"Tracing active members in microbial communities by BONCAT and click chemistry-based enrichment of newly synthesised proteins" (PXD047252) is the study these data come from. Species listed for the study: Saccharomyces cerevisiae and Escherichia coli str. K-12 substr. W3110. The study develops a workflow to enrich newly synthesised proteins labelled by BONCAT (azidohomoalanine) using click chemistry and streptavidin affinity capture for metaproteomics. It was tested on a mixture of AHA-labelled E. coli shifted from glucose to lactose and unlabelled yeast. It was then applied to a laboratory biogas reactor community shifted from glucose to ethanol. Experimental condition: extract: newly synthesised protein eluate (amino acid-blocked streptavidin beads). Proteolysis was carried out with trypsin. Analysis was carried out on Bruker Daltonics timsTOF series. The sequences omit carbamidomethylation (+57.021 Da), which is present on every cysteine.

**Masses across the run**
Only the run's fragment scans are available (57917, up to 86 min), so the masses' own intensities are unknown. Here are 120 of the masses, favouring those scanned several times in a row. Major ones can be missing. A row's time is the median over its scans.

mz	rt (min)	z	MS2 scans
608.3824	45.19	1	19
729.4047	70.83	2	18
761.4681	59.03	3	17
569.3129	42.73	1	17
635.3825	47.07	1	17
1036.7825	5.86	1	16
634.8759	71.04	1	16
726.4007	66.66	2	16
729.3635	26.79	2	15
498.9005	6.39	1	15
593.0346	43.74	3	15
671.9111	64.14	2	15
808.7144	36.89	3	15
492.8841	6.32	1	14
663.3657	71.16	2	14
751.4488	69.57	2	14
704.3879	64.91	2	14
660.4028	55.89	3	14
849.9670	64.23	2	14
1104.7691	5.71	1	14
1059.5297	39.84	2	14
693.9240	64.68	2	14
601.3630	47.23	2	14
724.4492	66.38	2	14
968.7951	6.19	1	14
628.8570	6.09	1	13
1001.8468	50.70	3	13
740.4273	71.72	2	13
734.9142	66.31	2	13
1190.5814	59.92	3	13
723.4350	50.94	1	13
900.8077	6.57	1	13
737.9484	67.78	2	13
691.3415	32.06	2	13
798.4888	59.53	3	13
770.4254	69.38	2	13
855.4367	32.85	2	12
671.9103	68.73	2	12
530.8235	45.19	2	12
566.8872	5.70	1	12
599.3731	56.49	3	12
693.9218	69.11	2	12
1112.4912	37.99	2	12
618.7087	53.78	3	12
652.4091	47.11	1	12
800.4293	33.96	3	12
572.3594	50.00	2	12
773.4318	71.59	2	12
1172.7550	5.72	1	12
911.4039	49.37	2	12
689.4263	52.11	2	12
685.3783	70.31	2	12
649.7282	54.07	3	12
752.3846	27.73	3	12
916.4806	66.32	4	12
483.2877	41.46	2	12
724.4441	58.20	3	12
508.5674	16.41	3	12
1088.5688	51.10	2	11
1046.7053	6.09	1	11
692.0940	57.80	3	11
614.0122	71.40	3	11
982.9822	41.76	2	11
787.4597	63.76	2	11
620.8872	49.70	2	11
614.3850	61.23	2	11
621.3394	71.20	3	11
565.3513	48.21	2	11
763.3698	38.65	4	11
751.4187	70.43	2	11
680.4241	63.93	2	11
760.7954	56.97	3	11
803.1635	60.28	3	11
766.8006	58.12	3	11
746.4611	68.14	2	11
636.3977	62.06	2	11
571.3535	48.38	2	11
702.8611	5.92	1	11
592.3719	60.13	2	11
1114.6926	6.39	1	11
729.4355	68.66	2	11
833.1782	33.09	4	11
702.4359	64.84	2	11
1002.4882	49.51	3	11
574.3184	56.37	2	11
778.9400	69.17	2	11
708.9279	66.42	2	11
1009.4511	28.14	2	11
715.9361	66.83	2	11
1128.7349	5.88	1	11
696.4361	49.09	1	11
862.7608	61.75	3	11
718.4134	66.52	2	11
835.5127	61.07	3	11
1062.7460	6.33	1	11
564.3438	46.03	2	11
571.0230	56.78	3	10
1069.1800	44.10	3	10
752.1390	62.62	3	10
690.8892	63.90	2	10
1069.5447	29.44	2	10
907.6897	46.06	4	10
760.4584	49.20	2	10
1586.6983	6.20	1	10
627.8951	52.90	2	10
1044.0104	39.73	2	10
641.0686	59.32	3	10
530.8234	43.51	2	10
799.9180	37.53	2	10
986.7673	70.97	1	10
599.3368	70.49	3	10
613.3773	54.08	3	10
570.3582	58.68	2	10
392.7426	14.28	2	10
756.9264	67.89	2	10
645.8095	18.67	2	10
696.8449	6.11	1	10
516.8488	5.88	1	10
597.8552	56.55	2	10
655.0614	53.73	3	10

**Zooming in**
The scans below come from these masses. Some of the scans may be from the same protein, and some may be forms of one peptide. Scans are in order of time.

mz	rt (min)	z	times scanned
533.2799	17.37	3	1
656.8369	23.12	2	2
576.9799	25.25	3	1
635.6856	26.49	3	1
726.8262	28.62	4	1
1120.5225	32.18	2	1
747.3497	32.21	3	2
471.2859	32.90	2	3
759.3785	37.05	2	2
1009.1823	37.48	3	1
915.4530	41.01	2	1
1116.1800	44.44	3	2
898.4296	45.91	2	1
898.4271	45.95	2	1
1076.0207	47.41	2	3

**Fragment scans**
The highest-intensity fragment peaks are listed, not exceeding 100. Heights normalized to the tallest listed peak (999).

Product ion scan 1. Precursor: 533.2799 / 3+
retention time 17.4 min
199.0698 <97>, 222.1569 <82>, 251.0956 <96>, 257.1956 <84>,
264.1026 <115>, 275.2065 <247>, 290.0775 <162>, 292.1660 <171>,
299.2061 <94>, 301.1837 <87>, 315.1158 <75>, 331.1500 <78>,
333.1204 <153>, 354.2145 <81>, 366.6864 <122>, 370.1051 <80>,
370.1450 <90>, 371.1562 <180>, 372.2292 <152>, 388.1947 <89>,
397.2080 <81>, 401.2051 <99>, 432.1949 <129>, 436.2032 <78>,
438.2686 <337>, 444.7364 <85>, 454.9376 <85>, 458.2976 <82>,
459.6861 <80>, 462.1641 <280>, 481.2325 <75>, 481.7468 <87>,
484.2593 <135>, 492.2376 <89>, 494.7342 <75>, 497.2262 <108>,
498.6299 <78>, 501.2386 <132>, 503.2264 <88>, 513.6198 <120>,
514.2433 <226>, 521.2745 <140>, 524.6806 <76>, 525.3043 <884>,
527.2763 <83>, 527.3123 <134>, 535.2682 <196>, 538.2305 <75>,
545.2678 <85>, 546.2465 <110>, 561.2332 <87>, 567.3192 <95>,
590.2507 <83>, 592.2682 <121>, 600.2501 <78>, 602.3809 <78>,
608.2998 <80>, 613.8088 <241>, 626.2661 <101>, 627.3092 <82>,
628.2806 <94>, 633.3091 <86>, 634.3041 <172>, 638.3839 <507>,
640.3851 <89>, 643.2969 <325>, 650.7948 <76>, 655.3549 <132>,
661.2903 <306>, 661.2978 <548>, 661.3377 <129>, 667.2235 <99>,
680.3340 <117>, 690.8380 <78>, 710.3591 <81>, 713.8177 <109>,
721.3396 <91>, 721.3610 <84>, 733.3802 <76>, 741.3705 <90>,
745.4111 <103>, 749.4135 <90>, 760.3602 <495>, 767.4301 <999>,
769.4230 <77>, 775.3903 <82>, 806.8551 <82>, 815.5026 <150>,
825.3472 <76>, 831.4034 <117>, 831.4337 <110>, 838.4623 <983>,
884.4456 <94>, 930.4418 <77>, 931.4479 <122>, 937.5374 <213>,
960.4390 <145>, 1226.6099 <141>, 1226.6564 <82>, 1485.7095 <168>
ID: AKTACEVAEISYKK (secure, 99%)
Fragment assignments: 275.2065 [y2], 438.2686 [y3], 525.3043 [y4], 638.3839 [y5], 767.4301 [y6], 838.4623 [y7], 937.5374 [y8], 1226.6099 [y10], 613.8088 [y10++], 301.1837 [b3], 372.2292 [b4], 661.2978 [b6], 331.1500 [b6++], 760.3602 [b7], 831.4034 [b8], 960.4390 [b9], 257.1956 [y2-H2O], 749.4135 [y6-H2O], 690.8380 [y12-H2O++], 354.2145 [b4-H2O], 514.2433 [b5-H2O], 643.2969 [b6-H2O], 527.2763 [p-H2O+++], 290.0775 [int. CE], 292.1660 [int. YK], 333.1204 [int. TAC], 401.2051 [int. AEIS], 462.1641 [int. TACE]

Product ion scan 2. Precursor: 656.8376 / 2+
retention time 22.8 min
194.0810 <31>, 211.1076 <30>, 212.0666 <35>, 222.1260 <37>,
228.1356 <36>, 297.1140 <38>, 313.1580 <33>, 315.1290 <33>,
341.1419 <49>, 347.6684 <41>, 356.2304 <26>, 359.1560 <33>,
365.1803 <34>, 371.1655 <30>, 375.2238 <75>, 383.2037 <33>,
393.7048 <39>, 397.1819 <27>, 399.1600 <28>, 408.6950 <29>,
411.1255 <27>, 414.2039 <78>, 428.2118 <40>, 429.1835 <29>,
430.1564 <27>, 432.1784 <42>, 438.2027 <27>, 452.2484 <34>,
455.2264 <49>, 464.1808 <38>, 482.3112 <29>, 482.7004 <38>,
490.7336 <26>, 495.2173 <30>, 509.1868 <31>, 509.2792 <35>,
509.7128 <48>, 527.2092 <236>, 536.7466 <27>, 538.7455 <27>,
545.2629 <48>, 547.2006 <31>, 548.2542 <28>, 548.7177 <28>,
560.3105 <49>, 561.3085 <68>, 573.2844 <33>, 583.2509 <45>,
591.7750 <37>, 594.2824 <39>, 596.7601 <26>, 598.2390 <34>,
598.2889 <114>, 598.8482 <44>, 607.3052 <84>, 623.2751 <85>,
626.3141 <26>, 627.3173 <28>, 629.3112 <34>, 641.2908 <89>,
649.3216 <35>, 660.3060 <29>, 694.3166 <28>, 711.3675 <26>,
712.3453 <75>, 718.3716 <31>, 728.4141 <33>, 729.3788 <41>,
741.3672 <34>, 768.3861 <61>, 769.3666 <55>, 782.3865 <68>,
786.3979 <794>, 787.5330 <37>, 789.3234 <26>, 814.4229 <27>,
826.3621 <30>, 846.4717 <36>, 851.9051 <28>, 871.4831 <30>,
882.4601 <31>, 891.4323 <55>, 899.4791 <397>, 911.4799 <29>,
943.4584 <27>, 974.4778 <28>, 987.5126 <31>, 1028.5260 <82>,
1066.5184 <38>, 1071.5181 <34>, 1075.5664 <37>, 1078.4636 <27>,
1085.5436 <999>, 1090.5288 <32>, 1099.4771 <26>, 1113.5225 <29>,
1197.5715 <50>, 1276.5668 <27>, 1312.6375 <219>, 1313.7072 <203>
ID: VQGEIPENADLK (secure, 99%)
Fragment assignments: 375.2238 [y3], 560.3105 [y5], 786.3979 [y7], 393.7048 [y7++], 899.4791 [y8], 1028.5260 [y9], 1085.5436 [y10], 607.3052 [y11++], 228.1356 [b2], 414.2039 [b4], 768.3861 [y7-H2O], 769.3666 [y7-NH3], 882.4601 [y8-NH3], 211.1076 [b2-NH3], 509.2792 [b5-H2O], 315.1290 [int. QGE], 428.2118 [int. QGEI], 430.1564 [int. ENAD], 527.2092 [int. PENAD]

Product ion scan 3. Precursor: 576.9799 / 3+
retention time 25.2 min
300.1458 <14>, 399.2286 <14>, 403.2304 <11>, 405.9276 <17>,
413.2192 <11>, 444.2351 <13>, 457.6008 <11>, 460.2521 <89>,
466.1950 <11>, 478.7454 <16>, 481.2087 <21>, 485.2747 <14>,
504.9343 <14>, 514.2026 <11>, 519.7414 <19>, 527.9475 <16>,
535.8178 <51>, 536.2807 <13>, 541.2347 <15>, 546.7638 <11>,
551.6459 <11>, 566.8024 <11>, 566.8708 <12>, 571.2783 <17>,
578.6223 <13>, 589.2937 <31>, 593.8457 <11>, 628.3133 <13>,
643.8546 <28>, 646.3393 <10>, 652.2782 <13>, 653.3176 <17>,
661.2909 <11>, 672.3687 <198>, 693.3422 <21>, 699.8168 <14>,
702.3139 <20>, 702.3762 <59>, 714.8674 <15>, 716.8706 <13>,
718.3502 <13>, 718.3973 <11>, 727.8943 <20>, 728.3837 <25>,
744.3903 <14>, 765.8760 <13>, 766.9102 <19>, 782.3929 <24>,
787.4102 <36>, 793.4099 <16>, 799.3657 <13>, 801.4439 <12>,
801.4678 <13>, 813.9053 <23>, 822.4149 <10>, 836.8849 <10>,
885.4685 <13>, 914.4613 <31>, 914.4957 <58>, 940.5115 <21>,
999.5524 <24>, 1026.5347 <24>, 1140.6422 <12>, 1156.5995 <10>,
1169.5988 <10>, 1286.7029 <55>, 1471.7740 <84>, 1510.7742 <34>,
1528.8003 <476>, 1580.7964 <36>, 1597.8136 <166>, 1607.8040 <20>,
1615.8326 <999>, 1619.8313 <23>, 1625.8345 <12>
ID: ISGQGTDRIVIEGVER (secure, 99%)
Fragment assignments: 403.2304 [y3], 460.2521 [y4], 589.2937 [y5], 702.3762 [y6], 801.4439 [y7], 535.8178 [y9++], 1286.7029 [y11], 643.8546 [y11++], 672.3687 [y12++], 1471.7740 [y13], 1528.8003 [y14], 1615.8326 [y15], 1140.6422 [b11], 571.2783 [y5-H2O], 1510.7742 [y14-H2O], 1597.8136 [y15-H2O]

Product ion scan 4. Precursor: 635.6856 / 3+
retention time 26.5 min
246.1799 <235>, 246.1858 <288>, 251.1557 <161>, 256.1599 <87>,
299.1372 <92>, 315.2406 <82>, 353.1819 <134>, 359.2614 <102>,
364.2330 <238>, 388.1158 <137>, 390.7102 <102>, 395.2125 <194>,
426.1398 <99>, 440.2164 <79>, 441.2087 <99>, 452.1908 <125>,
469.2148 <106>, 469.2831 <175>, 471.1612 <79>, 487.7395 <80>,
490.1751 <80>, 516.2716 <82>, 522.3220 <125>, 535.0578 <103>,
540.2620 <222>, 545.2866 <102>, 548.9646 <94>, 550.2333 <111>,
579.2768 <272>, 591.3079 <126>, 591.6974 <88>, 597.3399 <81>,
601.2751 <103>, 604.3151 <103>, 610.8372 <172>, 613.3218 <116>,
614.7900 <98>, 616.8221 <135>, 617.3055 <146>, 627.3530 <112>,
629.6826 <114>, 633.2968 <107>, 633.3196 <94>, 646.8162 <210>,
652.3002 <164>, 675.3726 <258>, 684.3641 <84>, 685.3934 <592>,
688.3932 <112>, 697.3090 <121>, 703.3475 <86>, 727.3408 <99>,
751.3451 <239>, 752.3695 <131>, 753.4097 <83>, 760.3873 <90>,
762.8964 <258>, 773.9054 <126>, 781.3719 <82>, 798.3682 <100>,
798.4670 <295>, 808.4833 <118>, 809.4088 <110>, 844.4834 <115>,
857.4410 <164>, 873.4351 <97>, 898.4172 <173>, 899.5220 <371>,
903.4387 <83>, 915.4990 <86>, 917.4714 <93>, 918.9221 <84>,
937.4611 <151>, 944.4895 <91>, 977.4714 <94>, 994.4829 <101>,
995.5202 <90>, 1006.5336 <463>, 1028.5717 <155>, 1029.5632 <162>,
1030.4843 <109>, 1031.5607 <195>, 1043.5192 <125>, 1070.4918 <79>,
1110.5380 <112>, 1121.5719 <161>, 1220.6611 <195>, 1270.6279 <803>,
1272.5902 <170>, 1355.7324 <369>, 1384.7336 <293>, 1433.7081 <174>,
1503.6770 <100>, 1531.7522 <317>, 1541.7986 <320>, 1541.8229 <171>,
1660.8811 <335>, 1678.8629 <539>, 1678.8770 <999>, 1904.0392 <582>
ID: LIHQGEKAETLYYIVK (secure, 99%)
Fragment assignments: 246.1799 [y2], 359.2614 [y3], 522.3220 [y4], 685.3934 [y5], 798.4670 [y6], 899.5220 [y7], 1028.5717 [y8], 1541.8229 [y13], 1678.8770 [y14], 364.2330 [b3], 1006.5336 [b9], 1220.6611 [b11], 610.8372 [b11++], 773.9054 [b13++], 762.8964 [y13-NH3++], 1660.8811 [y14-H2O], 395.2125 [b7-NH3++], 545.2866 [b10-H2O++], 629.6826 [p-H2O+++], 440.2164 [int. LYY], 452.1908 [int. HQGE]

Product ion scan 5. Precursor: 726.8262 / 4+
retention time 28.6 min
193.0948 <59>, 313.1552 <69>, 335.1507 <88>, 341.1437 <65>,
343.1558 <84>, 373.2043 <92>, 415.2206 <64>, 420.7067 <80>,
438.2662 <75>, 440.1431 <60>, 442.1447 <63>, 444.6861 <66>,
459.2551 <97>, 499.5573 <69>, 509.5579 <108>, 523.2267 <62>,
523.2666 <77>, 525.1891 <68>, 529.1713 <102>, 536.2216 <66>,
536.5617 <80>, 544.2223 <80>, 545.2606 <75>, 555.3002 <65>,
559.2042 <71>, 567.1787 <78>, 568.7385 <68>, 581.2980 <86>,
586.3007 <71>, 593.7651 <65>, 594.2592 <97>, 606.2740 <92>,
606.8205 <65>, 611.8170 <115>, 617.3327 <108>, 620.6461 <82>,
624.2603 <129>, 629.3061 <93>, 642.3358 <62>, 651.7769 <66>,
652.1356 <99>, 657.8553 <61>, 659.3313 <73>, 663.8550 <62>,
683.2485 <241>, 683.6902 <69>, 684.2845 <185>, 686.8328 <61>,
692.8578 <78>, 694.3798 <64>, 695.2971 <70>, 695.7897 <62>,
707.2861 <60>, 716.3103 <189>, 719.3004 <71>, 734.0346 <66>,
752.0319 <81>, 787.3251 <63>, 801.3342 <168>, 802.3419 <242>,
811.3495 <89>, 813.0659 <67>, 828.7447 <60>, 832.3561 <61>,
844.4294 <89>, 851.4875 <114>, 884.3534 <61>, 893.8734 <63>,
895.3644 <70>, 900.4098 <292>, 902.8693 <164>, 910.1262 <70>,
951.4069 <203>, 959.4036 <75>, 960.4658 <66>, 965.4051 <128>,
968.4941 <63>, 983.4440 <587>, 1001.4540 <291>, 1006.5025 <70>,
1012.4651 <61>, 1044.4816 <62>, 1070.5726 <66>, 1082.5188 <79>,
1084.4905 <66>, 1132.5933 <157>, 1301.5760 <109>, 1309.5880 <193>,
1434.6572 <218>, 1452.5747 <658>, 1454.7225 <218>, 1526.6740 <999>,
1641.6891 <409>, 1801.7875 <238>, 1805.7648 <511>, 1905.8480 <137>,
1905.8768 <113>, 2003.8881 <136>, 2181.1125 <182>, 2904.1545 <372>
ID: LYHEEEVTVYDPQDVEFKCTCSR (secure, 99%)
Fragment assignments: 523.2267 [y4], 683.2485 [y5], 811.3495 [y6], 544.2223 [y8++], 593.7651 [y9++], 1301.5760 [y10], 1526.6740 [y12], 509.5579 [y12+++], 1641.6891 [y13], 902.8693 [y14++], 801.3342 [b6], 900.4098 [b7], 1001.4540 [b8], 893.8734 [y14-H2O++], 983.4440 [b8-H2O], 1082.5188 [b9-H2O], 965.4051 [b16-NH3++], 341.1437 [int. DPQ], 525.1891 [int. HEEE]

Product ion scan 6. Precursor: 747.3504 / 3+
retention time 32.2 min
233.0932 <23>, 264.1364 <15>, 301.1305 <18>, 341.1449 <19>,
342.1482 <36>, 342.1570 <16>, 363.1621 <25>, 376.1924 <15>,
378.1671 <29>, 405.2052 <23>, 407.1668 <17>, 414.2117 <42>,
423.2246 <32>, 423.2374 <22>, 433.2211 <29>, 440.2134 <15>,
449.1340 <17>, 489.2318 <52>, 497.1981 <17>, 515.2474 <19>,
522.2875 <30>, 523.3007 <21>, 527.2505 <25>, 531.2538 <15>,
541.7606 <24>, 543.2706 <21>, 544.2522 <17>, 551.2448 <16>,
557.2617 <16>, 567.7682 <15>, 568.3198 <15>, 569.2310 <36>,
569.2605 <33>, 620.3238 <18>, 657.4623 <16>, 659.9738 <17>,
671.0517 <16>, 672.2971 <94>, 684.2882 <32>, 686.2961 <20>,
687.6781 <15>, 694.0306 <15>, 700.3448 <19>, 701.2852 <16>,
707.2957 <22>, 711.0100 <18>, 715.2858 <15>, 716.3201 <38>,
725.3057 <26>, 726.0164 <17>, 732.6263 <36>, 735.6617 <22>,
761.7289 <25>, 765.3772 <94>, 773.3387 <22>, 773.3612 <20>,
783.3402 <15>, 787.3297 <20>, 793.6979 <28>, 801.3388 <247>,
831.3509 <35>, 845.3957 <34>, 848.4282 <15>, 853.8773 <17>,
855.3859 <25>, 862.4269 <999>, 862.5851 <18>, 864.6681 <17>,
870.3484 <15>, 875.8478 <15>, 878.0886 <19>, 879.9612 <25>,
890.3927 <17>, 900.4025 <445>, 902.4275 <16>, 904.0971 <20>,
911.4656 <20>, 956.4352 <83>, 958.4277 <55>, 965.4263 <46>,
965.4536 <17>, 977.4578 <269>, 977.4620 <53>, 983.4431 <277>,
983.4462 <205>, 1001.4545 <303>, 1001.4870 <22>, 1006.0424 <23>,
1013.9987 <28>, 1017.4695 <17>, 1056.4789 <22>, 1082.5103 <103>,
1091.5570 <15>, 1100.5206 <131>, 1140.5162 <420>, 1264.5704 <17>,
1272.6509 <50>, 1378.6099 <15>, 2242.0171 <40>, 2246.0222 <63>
Compared with scan 5, this peptide measures about 664.25 Da lighter. Recurring here: that scan's b6, b7 and b8. Shifted by that mass: scan 5's y12 to 862.4269 (y7 here), y13 to 977.4578 (y8 here).
ID: LYHEEEVTVYDPQDVEFK (secure, 99%)
Fragment assignments: 423.2246 [y3], 522.2875 [y4], 765.3772 [y6], 862.4269 [y7], 977.4578 [y8], 489.2318 [y8++], 1140.5162 [y9], 414.2117 [b3], 672.2971 [b5], 801.3388 [b6], 900.4025 [b7], 1001.4545 [b8], 1100.5206 [b9], 1378.6099 [b11], 845.3957 [y7-NH3], 983.4462 [b8-H2O], 1082.5103 [b9-H2O], 541.7606 [b9-H2O++], 965.4263 [b16-NH3++], 773.3387 [a6], 301.1305 [int. YH], 341.1449 [int. DPQ], 378.1671 [int. VYD], 440.2134 [int. PQDV], 716.3201 [int. PQDVEF]

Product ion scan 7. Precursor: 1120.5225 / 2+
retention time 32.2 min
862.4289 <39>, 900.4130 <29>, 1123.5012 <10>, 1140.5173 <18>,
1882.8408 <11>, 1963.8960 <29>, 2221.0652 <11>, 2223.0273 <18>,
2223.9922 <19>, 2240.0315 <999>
Same neutral mass as scan 6, at another charge and at about the same time. The peaks in common include scan 6's b7, y7 and y9.
ID: LYHEEEVTVYDPQDVEFK (uncertain, 60%)
Fragment assignments: 862.4289 [y7], 1140.5173 [y9], 1963.8960 [y16], 900.4130 [b7], 1123.5012 [y9-NH3], 2240.0315 [p]

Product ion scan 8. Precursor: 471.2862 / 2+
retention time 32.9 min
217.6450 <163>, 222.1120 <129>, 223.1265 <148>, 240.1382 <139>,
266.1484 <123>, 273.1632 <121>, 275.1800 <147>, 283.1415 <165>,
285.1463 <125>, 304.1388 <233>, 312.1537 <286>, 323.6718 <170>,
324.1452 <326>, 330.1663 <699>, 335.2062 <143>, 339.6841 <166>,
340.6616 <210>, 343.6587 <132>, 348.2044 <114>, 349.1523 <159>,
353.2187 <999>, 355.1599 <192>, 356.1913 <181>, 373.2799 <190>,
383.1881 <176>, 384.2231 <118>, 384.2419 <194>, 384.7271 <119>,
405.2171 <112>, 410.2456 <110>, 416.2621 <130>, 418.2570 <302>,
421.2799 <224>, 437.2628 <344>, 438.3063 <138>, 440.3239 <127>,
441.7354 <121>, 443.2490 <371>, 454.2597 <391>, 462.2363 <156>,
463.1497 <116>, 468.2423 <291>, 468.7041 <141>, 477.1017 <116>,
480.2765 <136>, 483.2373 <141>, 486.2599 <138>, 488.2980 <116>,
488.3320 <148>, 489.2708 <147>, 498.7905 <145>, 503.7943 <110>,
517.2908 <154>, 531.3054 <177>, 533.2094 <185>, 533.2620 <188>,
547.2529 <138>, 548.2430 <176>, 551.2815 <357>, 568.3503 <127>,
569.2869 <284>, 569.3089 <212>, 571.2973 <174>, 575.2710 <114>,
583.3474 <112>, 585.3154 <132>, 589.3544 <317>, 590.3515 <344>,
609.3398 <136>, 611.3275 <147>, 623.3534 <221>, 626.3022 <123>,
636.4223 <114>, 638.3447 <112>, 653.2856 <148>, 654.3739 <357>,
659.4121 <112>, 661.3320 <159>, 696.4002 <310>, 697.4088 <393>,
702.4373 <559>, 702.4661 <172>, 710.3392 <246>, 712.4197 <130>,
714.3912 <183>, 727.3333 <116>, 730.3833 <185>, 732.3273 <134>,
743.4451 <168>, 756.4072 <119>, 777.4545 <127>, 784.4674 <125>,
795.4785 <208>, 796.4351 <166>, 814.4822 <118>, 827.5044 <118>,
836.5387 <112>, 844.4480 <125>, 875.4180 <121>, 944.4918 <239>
ID: [-17.0265]-QKLTDLIK (probable, 95%)
Fragment assignments: 373.2799 [y3], 589.3544 [y5], 702.4373 [y6], 240.1382 [b2], 353.2187 [b3], 454.2597 [b4], 569.2869 [b5], 285.1463 [b5++], 335.2062 [b3-H2O], 551.2815 [b5-H2O], 777.4545 [b7-H2O]

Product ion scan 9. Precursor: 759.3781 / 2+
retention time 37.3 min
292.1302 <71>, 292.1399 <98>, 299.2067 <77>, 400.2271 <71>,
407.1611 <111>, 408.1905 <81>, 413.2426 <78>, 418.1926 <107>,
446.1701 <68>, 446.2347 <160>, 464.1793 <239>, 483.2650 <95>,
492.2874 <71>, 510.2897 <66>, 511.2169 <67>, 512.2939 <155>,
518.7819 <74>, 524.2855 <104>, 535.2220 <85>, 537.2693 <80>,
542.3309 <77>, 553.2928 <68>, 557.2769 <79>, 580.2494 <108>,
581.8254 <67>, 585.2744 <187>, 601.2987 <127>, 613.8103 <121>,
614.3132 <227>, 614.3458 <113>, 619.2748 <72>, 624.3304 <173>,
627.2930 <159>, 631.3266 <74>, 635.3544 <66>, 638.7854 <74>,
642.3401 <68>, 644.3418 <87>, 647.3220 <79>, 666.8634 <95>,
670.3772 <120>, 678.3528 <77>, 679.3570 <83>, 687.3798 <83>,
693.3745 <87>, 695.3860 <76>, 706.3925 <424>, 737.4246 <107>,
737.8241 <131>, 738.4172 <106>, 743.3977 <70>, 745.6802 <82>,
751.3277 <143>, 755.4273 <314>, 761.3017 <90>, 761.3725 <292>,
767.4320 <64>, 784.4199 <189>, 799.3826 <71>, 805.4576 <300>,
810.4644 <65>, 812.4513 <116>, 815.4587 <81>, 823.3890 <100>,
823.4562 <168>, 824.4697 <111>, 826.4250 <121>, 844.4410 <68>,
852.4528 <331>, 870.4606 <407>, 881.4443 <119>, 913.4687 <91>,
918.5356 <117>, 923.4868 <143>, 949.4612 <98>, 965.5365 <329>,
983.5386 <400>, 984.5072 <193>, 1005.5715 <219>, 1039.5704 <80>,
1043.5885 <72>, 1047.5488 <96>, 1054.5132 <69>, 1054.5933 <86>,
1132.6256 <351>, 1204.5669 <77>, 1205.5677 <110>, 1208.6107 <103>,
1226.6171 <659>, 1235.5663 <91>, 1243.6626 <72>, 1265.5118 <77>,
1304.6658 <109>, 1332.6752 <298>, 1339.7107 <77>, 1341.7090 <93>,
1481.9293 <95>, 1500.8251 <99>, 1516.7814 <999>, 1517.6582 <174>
ID: EIAEKALDIAGDIC (secure, 99%)
Fragment assignments: 292.1302 [y2], 407.1611 [y3], 464.1793 [y4], 535.2220 [y5], 1204.5669 [y11], 642.3401 [b6], 755.4273 [b7], 870.4606 [b8], 983.5386 [b9], 1054.5933 [b10], 1226.6171 [b12], 613.8103 [b12++], 1339.7107 [b13], 446.1701 [y4-H2O], 553.2928 [b5-H2O], 624.3304 [b6-H2O], 737.4246 [b7-H2O], 738.4172 [b7-NH3], 852.4528 [b8-H2O], 965.5365 [b9-H2O], 483.2650 [b9-H2O++], 518.7819 [b10-H2O++], 1208.6107 [b12-H2O], 614.3458 [a6], 1205.5677 [y11 M+1]

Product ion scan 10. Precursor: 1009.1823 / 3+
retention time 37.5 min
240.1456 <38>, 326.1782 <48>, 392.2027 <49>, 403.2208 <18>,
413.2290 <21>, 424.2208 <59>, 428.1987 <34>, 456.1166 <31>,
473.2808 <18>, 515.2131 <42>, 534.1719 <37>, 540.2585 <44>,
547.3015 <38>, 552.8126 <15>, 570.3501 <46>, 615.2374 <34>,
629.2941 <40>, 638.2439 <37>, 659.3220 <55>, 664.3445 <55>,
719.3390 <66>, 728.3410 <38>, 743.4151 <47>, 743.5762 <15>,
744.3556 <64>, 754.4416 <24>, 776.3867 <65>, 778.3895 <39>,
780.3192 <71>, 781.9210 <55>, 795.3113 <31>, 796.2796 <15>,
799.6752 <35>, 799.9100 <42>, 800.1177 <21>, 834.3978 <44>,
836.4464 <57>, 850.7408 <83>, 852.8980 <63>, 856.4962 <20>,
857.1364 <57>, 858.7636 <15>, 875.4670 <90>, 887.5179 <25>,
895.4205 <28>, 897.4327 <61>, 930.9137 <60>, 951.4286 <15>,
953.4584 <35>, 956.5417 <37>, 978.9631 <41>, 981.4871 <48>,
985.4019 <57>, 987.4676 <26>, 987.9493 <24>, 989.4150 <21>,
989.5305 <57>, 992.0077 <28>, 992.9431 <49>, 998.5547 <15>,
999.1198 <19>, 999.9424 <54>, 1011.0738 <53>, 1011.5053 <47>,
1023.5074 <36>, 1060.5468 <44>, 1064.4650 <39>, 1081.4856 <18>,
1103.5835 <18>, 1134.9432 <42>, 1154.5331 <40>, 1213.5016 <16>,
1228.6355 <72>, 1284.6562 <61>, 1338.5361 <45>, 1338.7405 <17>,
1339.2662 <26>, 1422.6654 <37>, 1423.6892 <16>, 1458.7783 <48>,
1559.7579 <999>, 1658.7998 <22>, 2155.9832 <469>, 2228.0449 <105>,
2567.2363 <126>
ID: unidentified

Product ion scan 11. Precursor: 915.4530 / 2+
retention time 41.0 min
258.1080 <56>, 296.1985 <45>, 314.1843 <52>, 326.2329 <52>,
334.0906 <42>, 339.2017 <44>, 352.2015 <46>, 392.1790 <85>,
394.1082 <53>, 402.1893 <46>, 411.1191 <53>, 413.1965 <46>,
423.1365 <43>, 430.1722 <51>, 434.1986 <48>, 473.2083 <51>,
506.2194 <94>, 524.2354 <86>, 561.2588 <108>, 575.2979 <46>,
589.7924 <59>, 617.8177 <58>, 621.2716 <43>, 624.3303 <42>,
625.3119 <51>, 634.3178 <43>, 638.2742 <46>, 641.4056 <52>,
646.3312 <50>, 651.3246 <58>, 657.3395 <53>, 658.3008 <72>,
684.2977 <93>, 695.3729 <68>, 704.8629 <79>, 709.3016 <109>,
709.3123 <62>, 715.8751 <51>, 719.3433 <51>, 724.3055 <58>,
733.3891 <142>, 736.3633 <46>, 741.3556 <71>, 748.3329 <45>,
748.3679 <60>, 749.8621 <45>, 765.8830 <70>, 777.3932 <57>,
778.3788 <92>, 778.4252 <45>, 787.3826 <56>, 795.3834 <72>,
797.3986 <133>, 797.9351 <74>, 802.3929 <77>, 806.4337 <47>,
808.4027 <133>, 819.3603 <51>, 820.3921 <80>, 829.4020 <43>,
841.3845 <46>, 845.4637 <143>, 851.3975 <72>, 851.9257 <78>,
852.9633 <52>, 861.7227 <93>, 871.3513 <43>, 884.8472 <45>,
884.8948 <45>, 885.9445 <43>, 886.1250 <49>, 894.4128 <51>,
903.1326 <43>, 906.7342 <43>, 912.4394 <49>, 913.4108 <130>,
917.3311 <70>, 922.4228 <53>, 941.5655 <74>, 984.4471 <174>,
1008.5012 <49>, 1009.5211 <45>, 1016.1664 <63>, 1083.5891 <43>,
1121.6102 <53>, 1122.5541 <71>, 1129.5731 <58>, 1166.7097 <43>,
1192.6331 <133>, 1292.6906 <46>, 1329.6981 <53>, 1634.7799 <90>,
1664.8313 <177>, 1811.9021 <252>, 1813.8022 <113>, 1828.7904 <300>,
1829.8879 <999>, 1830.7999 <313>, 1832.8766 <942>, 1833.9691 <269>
ID: LYNDKVIAGFAGGTADAF (secure, 99%)
Fragment assignments: 524.2354 [y5], 638.2742 [y7], 709.3123 [y8], 913.4108 [y10], 984.4471 [y11], 777.3932 [y16++], 506.2194 [b4], 634.3178 [b5], 733.3891 [b6], 1121.6102 [b10], 1192.6331 [b11], 797.3986 [b16++], 1664.8313 [b17], 695.3729 [b14-H2O++]

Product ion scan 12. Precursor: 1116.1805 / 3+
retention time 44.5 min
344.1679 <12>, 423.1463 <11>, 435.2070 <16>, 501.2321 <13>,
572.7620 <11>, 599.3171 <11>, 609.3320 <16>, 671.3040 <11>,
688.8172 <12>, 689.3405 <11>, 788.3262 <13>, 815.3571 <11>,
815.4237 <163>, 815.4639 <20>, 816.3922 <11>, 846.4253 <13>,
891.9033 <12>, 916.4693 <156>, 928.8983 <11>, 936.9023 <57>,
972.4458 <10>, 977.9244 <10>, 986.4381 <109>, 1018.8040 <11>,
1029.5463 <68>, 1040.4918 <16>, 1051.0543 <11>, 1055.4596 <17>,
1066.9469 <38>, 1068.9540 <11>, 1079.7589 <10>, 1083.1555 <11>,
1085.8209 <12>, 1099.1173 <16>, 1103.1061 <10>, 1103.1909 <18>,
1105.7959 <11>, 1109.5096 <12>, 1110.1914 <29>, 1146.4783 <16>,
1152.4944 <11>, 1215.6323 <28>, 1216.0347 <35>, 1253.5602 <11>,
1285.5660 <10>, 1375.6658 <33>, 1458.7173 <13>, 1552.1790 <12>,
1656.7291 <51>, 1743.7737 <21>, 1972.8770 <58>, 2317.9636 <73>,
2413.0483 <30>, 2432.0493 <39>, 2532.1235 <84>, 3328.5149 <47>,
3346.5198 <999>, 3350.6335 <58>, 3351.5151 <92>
ID: SCVSHGPFALQEDEVSEVCWLTPEEITAR (probable, 90%)
Fragment assignments: 815.4237 [y7], 916.4693 [y8], 1029.5463 [y9], 1215.6323 [y10], 1375.6658 [y11], 1656.7291 [b15], 1743.7737 [b16], 936.9023 [b17++], 986.4381 [b18++], 2317.9636 [b20], 1216.0347 [b21++], 2532.1235 [b22], 599.3171 [y10-H2O++], 977.9244 [b18-NH3++], 2413.0483 [b21-H2O], 3346.5198 [p]

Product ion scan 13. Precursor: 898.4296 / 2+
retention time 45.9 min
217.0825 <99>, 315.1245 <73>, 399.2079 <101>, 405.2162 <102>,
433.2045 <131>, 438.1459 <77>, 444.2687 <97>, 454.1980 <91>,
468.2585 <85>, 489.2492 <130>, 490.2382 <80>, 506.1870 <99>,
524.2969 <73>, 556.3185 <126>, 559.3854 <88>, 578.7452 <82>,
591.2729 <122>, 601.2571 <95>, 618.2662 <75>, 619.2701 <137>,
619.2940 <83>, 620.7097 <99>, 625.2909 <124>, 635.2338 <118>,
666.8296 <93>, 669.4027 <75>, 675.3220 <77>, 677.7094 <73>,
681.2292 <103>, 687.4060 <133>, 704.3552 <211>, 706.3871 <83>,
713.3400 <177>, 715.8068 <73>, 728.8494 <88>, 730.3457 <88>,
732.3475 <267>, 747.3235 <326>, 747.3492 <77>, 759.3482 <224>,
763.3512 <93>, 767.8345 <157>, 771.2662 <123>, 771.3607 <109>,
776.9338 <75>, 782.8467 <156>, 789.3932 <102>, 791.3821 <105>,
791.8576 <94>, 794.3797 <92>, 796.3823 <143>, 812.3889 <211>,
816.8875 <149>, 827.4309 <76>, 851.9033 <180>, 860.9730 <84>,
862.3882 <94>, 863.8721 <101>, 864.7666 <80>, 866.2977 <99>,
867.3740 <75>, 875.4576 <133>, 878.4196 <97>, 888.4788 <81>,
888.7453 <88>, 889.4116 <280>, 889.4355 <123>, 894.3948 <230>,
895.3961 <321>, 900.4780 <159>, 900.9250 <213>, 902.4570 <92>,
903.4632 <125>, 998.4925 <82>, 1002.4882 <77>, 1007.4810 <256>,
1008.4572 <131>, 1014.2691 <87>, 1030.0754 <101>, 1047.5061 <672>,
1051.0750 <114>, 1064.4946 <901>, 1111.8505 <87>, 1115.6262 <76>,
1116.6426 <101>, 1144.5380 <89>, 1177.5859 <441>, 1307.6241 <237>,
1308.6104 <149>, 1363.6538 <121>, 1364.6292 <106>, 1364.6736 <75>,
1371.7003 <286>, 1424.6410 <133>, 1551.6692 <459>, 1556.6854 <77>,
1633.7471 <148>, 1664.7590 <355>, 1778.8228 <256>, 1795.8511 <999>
ID: GDFIGELGLFEEGQER (secure, 99%)
Fragment assignments: 489.2492 [y4], 747.3235 [y6], 894.3948 [y7], 1007.4810 [y8], 1064.4946 [y9], 1177.5859 [y10], 1363.6538 [y12], 812.3889 [y14++], 433.2045 [b4], 490.2382 [b5], 619.2701 [b6], 732.3475 [b7], 789.3932 [b8], 902.4570 [b9], 1307.6241 [b12], 1364.6292 [b13], 730.3457 [y13-NH3++], 601.2571 [b6-H2O], 771.3607 [b8-H2O], 591.2729 [a6], 704.3552 [a7], 889.4116 [p-H2O++], 1795.8511 [p]

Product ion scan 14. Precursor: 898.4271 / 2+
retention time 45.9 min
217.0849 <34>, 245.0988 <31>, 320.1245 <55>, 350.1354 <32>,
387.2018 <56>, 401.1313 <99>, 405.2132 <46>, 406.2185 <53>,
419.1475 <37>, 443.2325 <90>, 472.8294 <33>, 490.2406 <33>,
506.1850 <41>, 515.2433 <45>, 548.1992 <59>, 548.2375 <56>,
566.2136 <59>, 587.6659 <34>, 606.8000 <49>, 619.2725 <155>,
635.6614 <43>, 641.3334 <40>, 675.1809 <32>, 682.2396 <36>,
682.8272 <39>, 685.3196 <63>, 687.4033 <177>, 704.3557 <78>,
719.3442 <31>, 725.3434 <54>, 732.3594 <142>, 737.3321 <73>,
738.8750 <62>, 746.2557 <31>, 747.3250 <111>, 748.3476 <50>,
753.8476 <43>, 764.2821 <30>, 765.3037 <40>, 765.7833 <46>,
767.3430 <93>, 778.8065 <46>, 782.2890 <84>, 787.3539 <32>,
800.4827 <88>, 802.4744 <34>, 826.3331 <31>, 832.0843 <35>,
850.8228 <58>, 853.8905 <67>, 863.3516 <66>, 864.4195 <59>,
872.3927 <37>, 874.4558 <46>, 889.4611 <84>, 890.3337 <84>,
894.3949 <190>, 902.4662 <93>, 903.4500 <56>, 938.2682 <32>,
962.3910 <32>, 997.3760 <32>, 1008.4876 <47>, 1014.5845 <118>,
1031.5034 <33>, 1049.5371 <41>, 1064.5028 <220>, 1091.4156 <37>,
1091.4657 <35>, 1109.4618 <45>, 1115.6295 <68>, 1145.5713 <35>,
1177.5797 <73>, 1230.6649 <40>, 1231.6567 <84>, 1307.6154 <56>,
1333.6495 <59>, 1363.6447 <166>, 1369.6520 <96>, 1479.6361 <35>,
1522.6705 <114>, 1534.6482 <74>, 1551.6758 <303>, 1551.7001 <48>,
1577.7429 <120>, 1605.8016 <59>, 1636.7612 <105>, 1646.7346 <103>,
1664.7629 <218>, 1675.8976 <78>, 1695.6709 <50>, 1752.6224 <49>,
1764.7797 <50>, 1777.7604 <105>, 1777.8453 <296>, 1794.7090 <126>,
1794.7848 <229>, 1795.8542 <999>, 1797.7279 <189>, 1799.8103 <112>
The same precursor as scan 13 and at about the same time. The peaks in common include that scan's b7, b9, b12, y6, y7, y9, y10 and y12.
ID: GDFIGELGLFEEGQER (favoured, 80%)
Fragment assignments: 747.3250 [y6], 894.3949 [y7], 1064.5028 [y9], 1177.5797 [y10], 1363.6447 [y12], 738.8750 [y13++], 320.1245 [b3], 619.2725 [b6], 732.3594 [b7], 902.4662 [b9], 1049.5371 [b10], 1307.6154 [b12], 1605.8016 [y14-H2O], 1031.5034 [b10-H2O], 1795.8542 [p]

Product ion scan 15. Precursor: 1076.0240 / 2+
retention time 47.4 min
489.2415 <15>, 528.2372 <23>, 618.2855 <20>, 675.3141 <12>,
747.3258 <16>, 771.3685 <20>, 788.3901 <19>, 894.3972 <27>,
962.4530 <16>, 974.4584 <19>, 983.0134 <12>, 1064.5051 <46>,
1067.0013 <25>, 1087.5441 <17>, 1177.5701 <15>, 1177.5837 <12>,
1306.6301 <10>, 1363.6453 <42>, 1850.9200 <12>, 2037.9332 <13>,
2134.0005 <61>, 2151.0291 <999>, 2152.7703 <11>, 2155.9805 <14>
Compared with scan 13, the neutral mass is about 355.19 Da heavier. The peaks in common include scan 13's y4, y6, y7, y9, y10 and y12. Moved by the same mass: that scan's b4 to 788.3901 (b7 here), b6 to 974.4584 (b9 here), b7 to 1087.5441 (b10 here).
ID: LNQGDFIGELGLFEEGQER (secure, 99%)
Fragment assignments: 489.2415 [y4], 618.2855 [y5], 747.3258 [y6], 894.3972 [y7], 1064.5051 [y9], 1177.5837 [y10], 1306.6301 [y11], 1363.6453 [y12], 962.4530 [y17++], 2037.9332 [y18], 528.2372 [b5], 675.3141 [b6], 788.3901 [b7], 974.4584 [b9], 1087.5441 [b10], 771.3685 [b7-NH3], 1067.0013 [p-H2O++], 2151.0291 [p]

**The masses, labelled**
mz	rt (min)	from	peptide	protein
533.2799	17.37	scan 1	AKTACEVAEISYKK	crp
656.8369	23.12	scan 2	VQGEIPENADLK	hslO
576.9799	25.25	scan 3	ISGQGTDRIVIEGVER	murA
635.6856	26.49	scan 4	LIHQGEKAETLYYIVK	crp
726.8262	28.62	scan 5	LYHEEEVTVYDPQDVEFKCTCSR	hslO
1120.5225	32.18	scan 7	LYHEEEVTVYDPQDVEFK (uncertain)	hslO, if the peptide is right
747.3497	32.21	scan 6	LYHEEEVTVYDPQDVEFK	hslO
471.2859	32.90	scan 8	[-17.0265]-QKLTDLIK	pspA
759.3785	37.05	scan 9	EIAEKALDIAGDIC	hslV
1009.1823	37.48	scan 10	not assigned	-
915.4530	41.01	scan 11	LYNDKVIAGFAGGTADAF	hslV
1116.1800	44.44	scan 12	SCVSHGPFALQEDEVSEVCWLTPEEITAR	yfcD
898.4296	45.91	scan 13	GDFIGELGLFEEGQER	crp
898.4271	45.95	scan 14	GDFIGELGLFEEGQER (uncertain)	crp, if the peptide is right
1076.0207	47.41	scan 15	LNQGDFIGELGLFEEGQER	crp

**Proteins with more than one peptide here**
- Scans 1, 4, 13 and 15: 4 peptides of cAMP-activated global transcriptional regulator CRP (crp, P0ACK0). These scans cover residues 30-45, 65-83 and 89-102 of its 210 residues. Scan 14 may belong here too.
- Scans 2, 5 and 6: 3 peptides of 33 kDa chaperonin (hslO, P0A6Y7). These scans cover residues 94-105 and 212-234 of its 292 residues. Scan 7 may belong here too.
- Scans 9 and 11: 2 peptides of ATP-dependent protease subunit HslV (hslV, P0A7C0). These scans cover residues 38-55 and 147-160 of its 176 residues.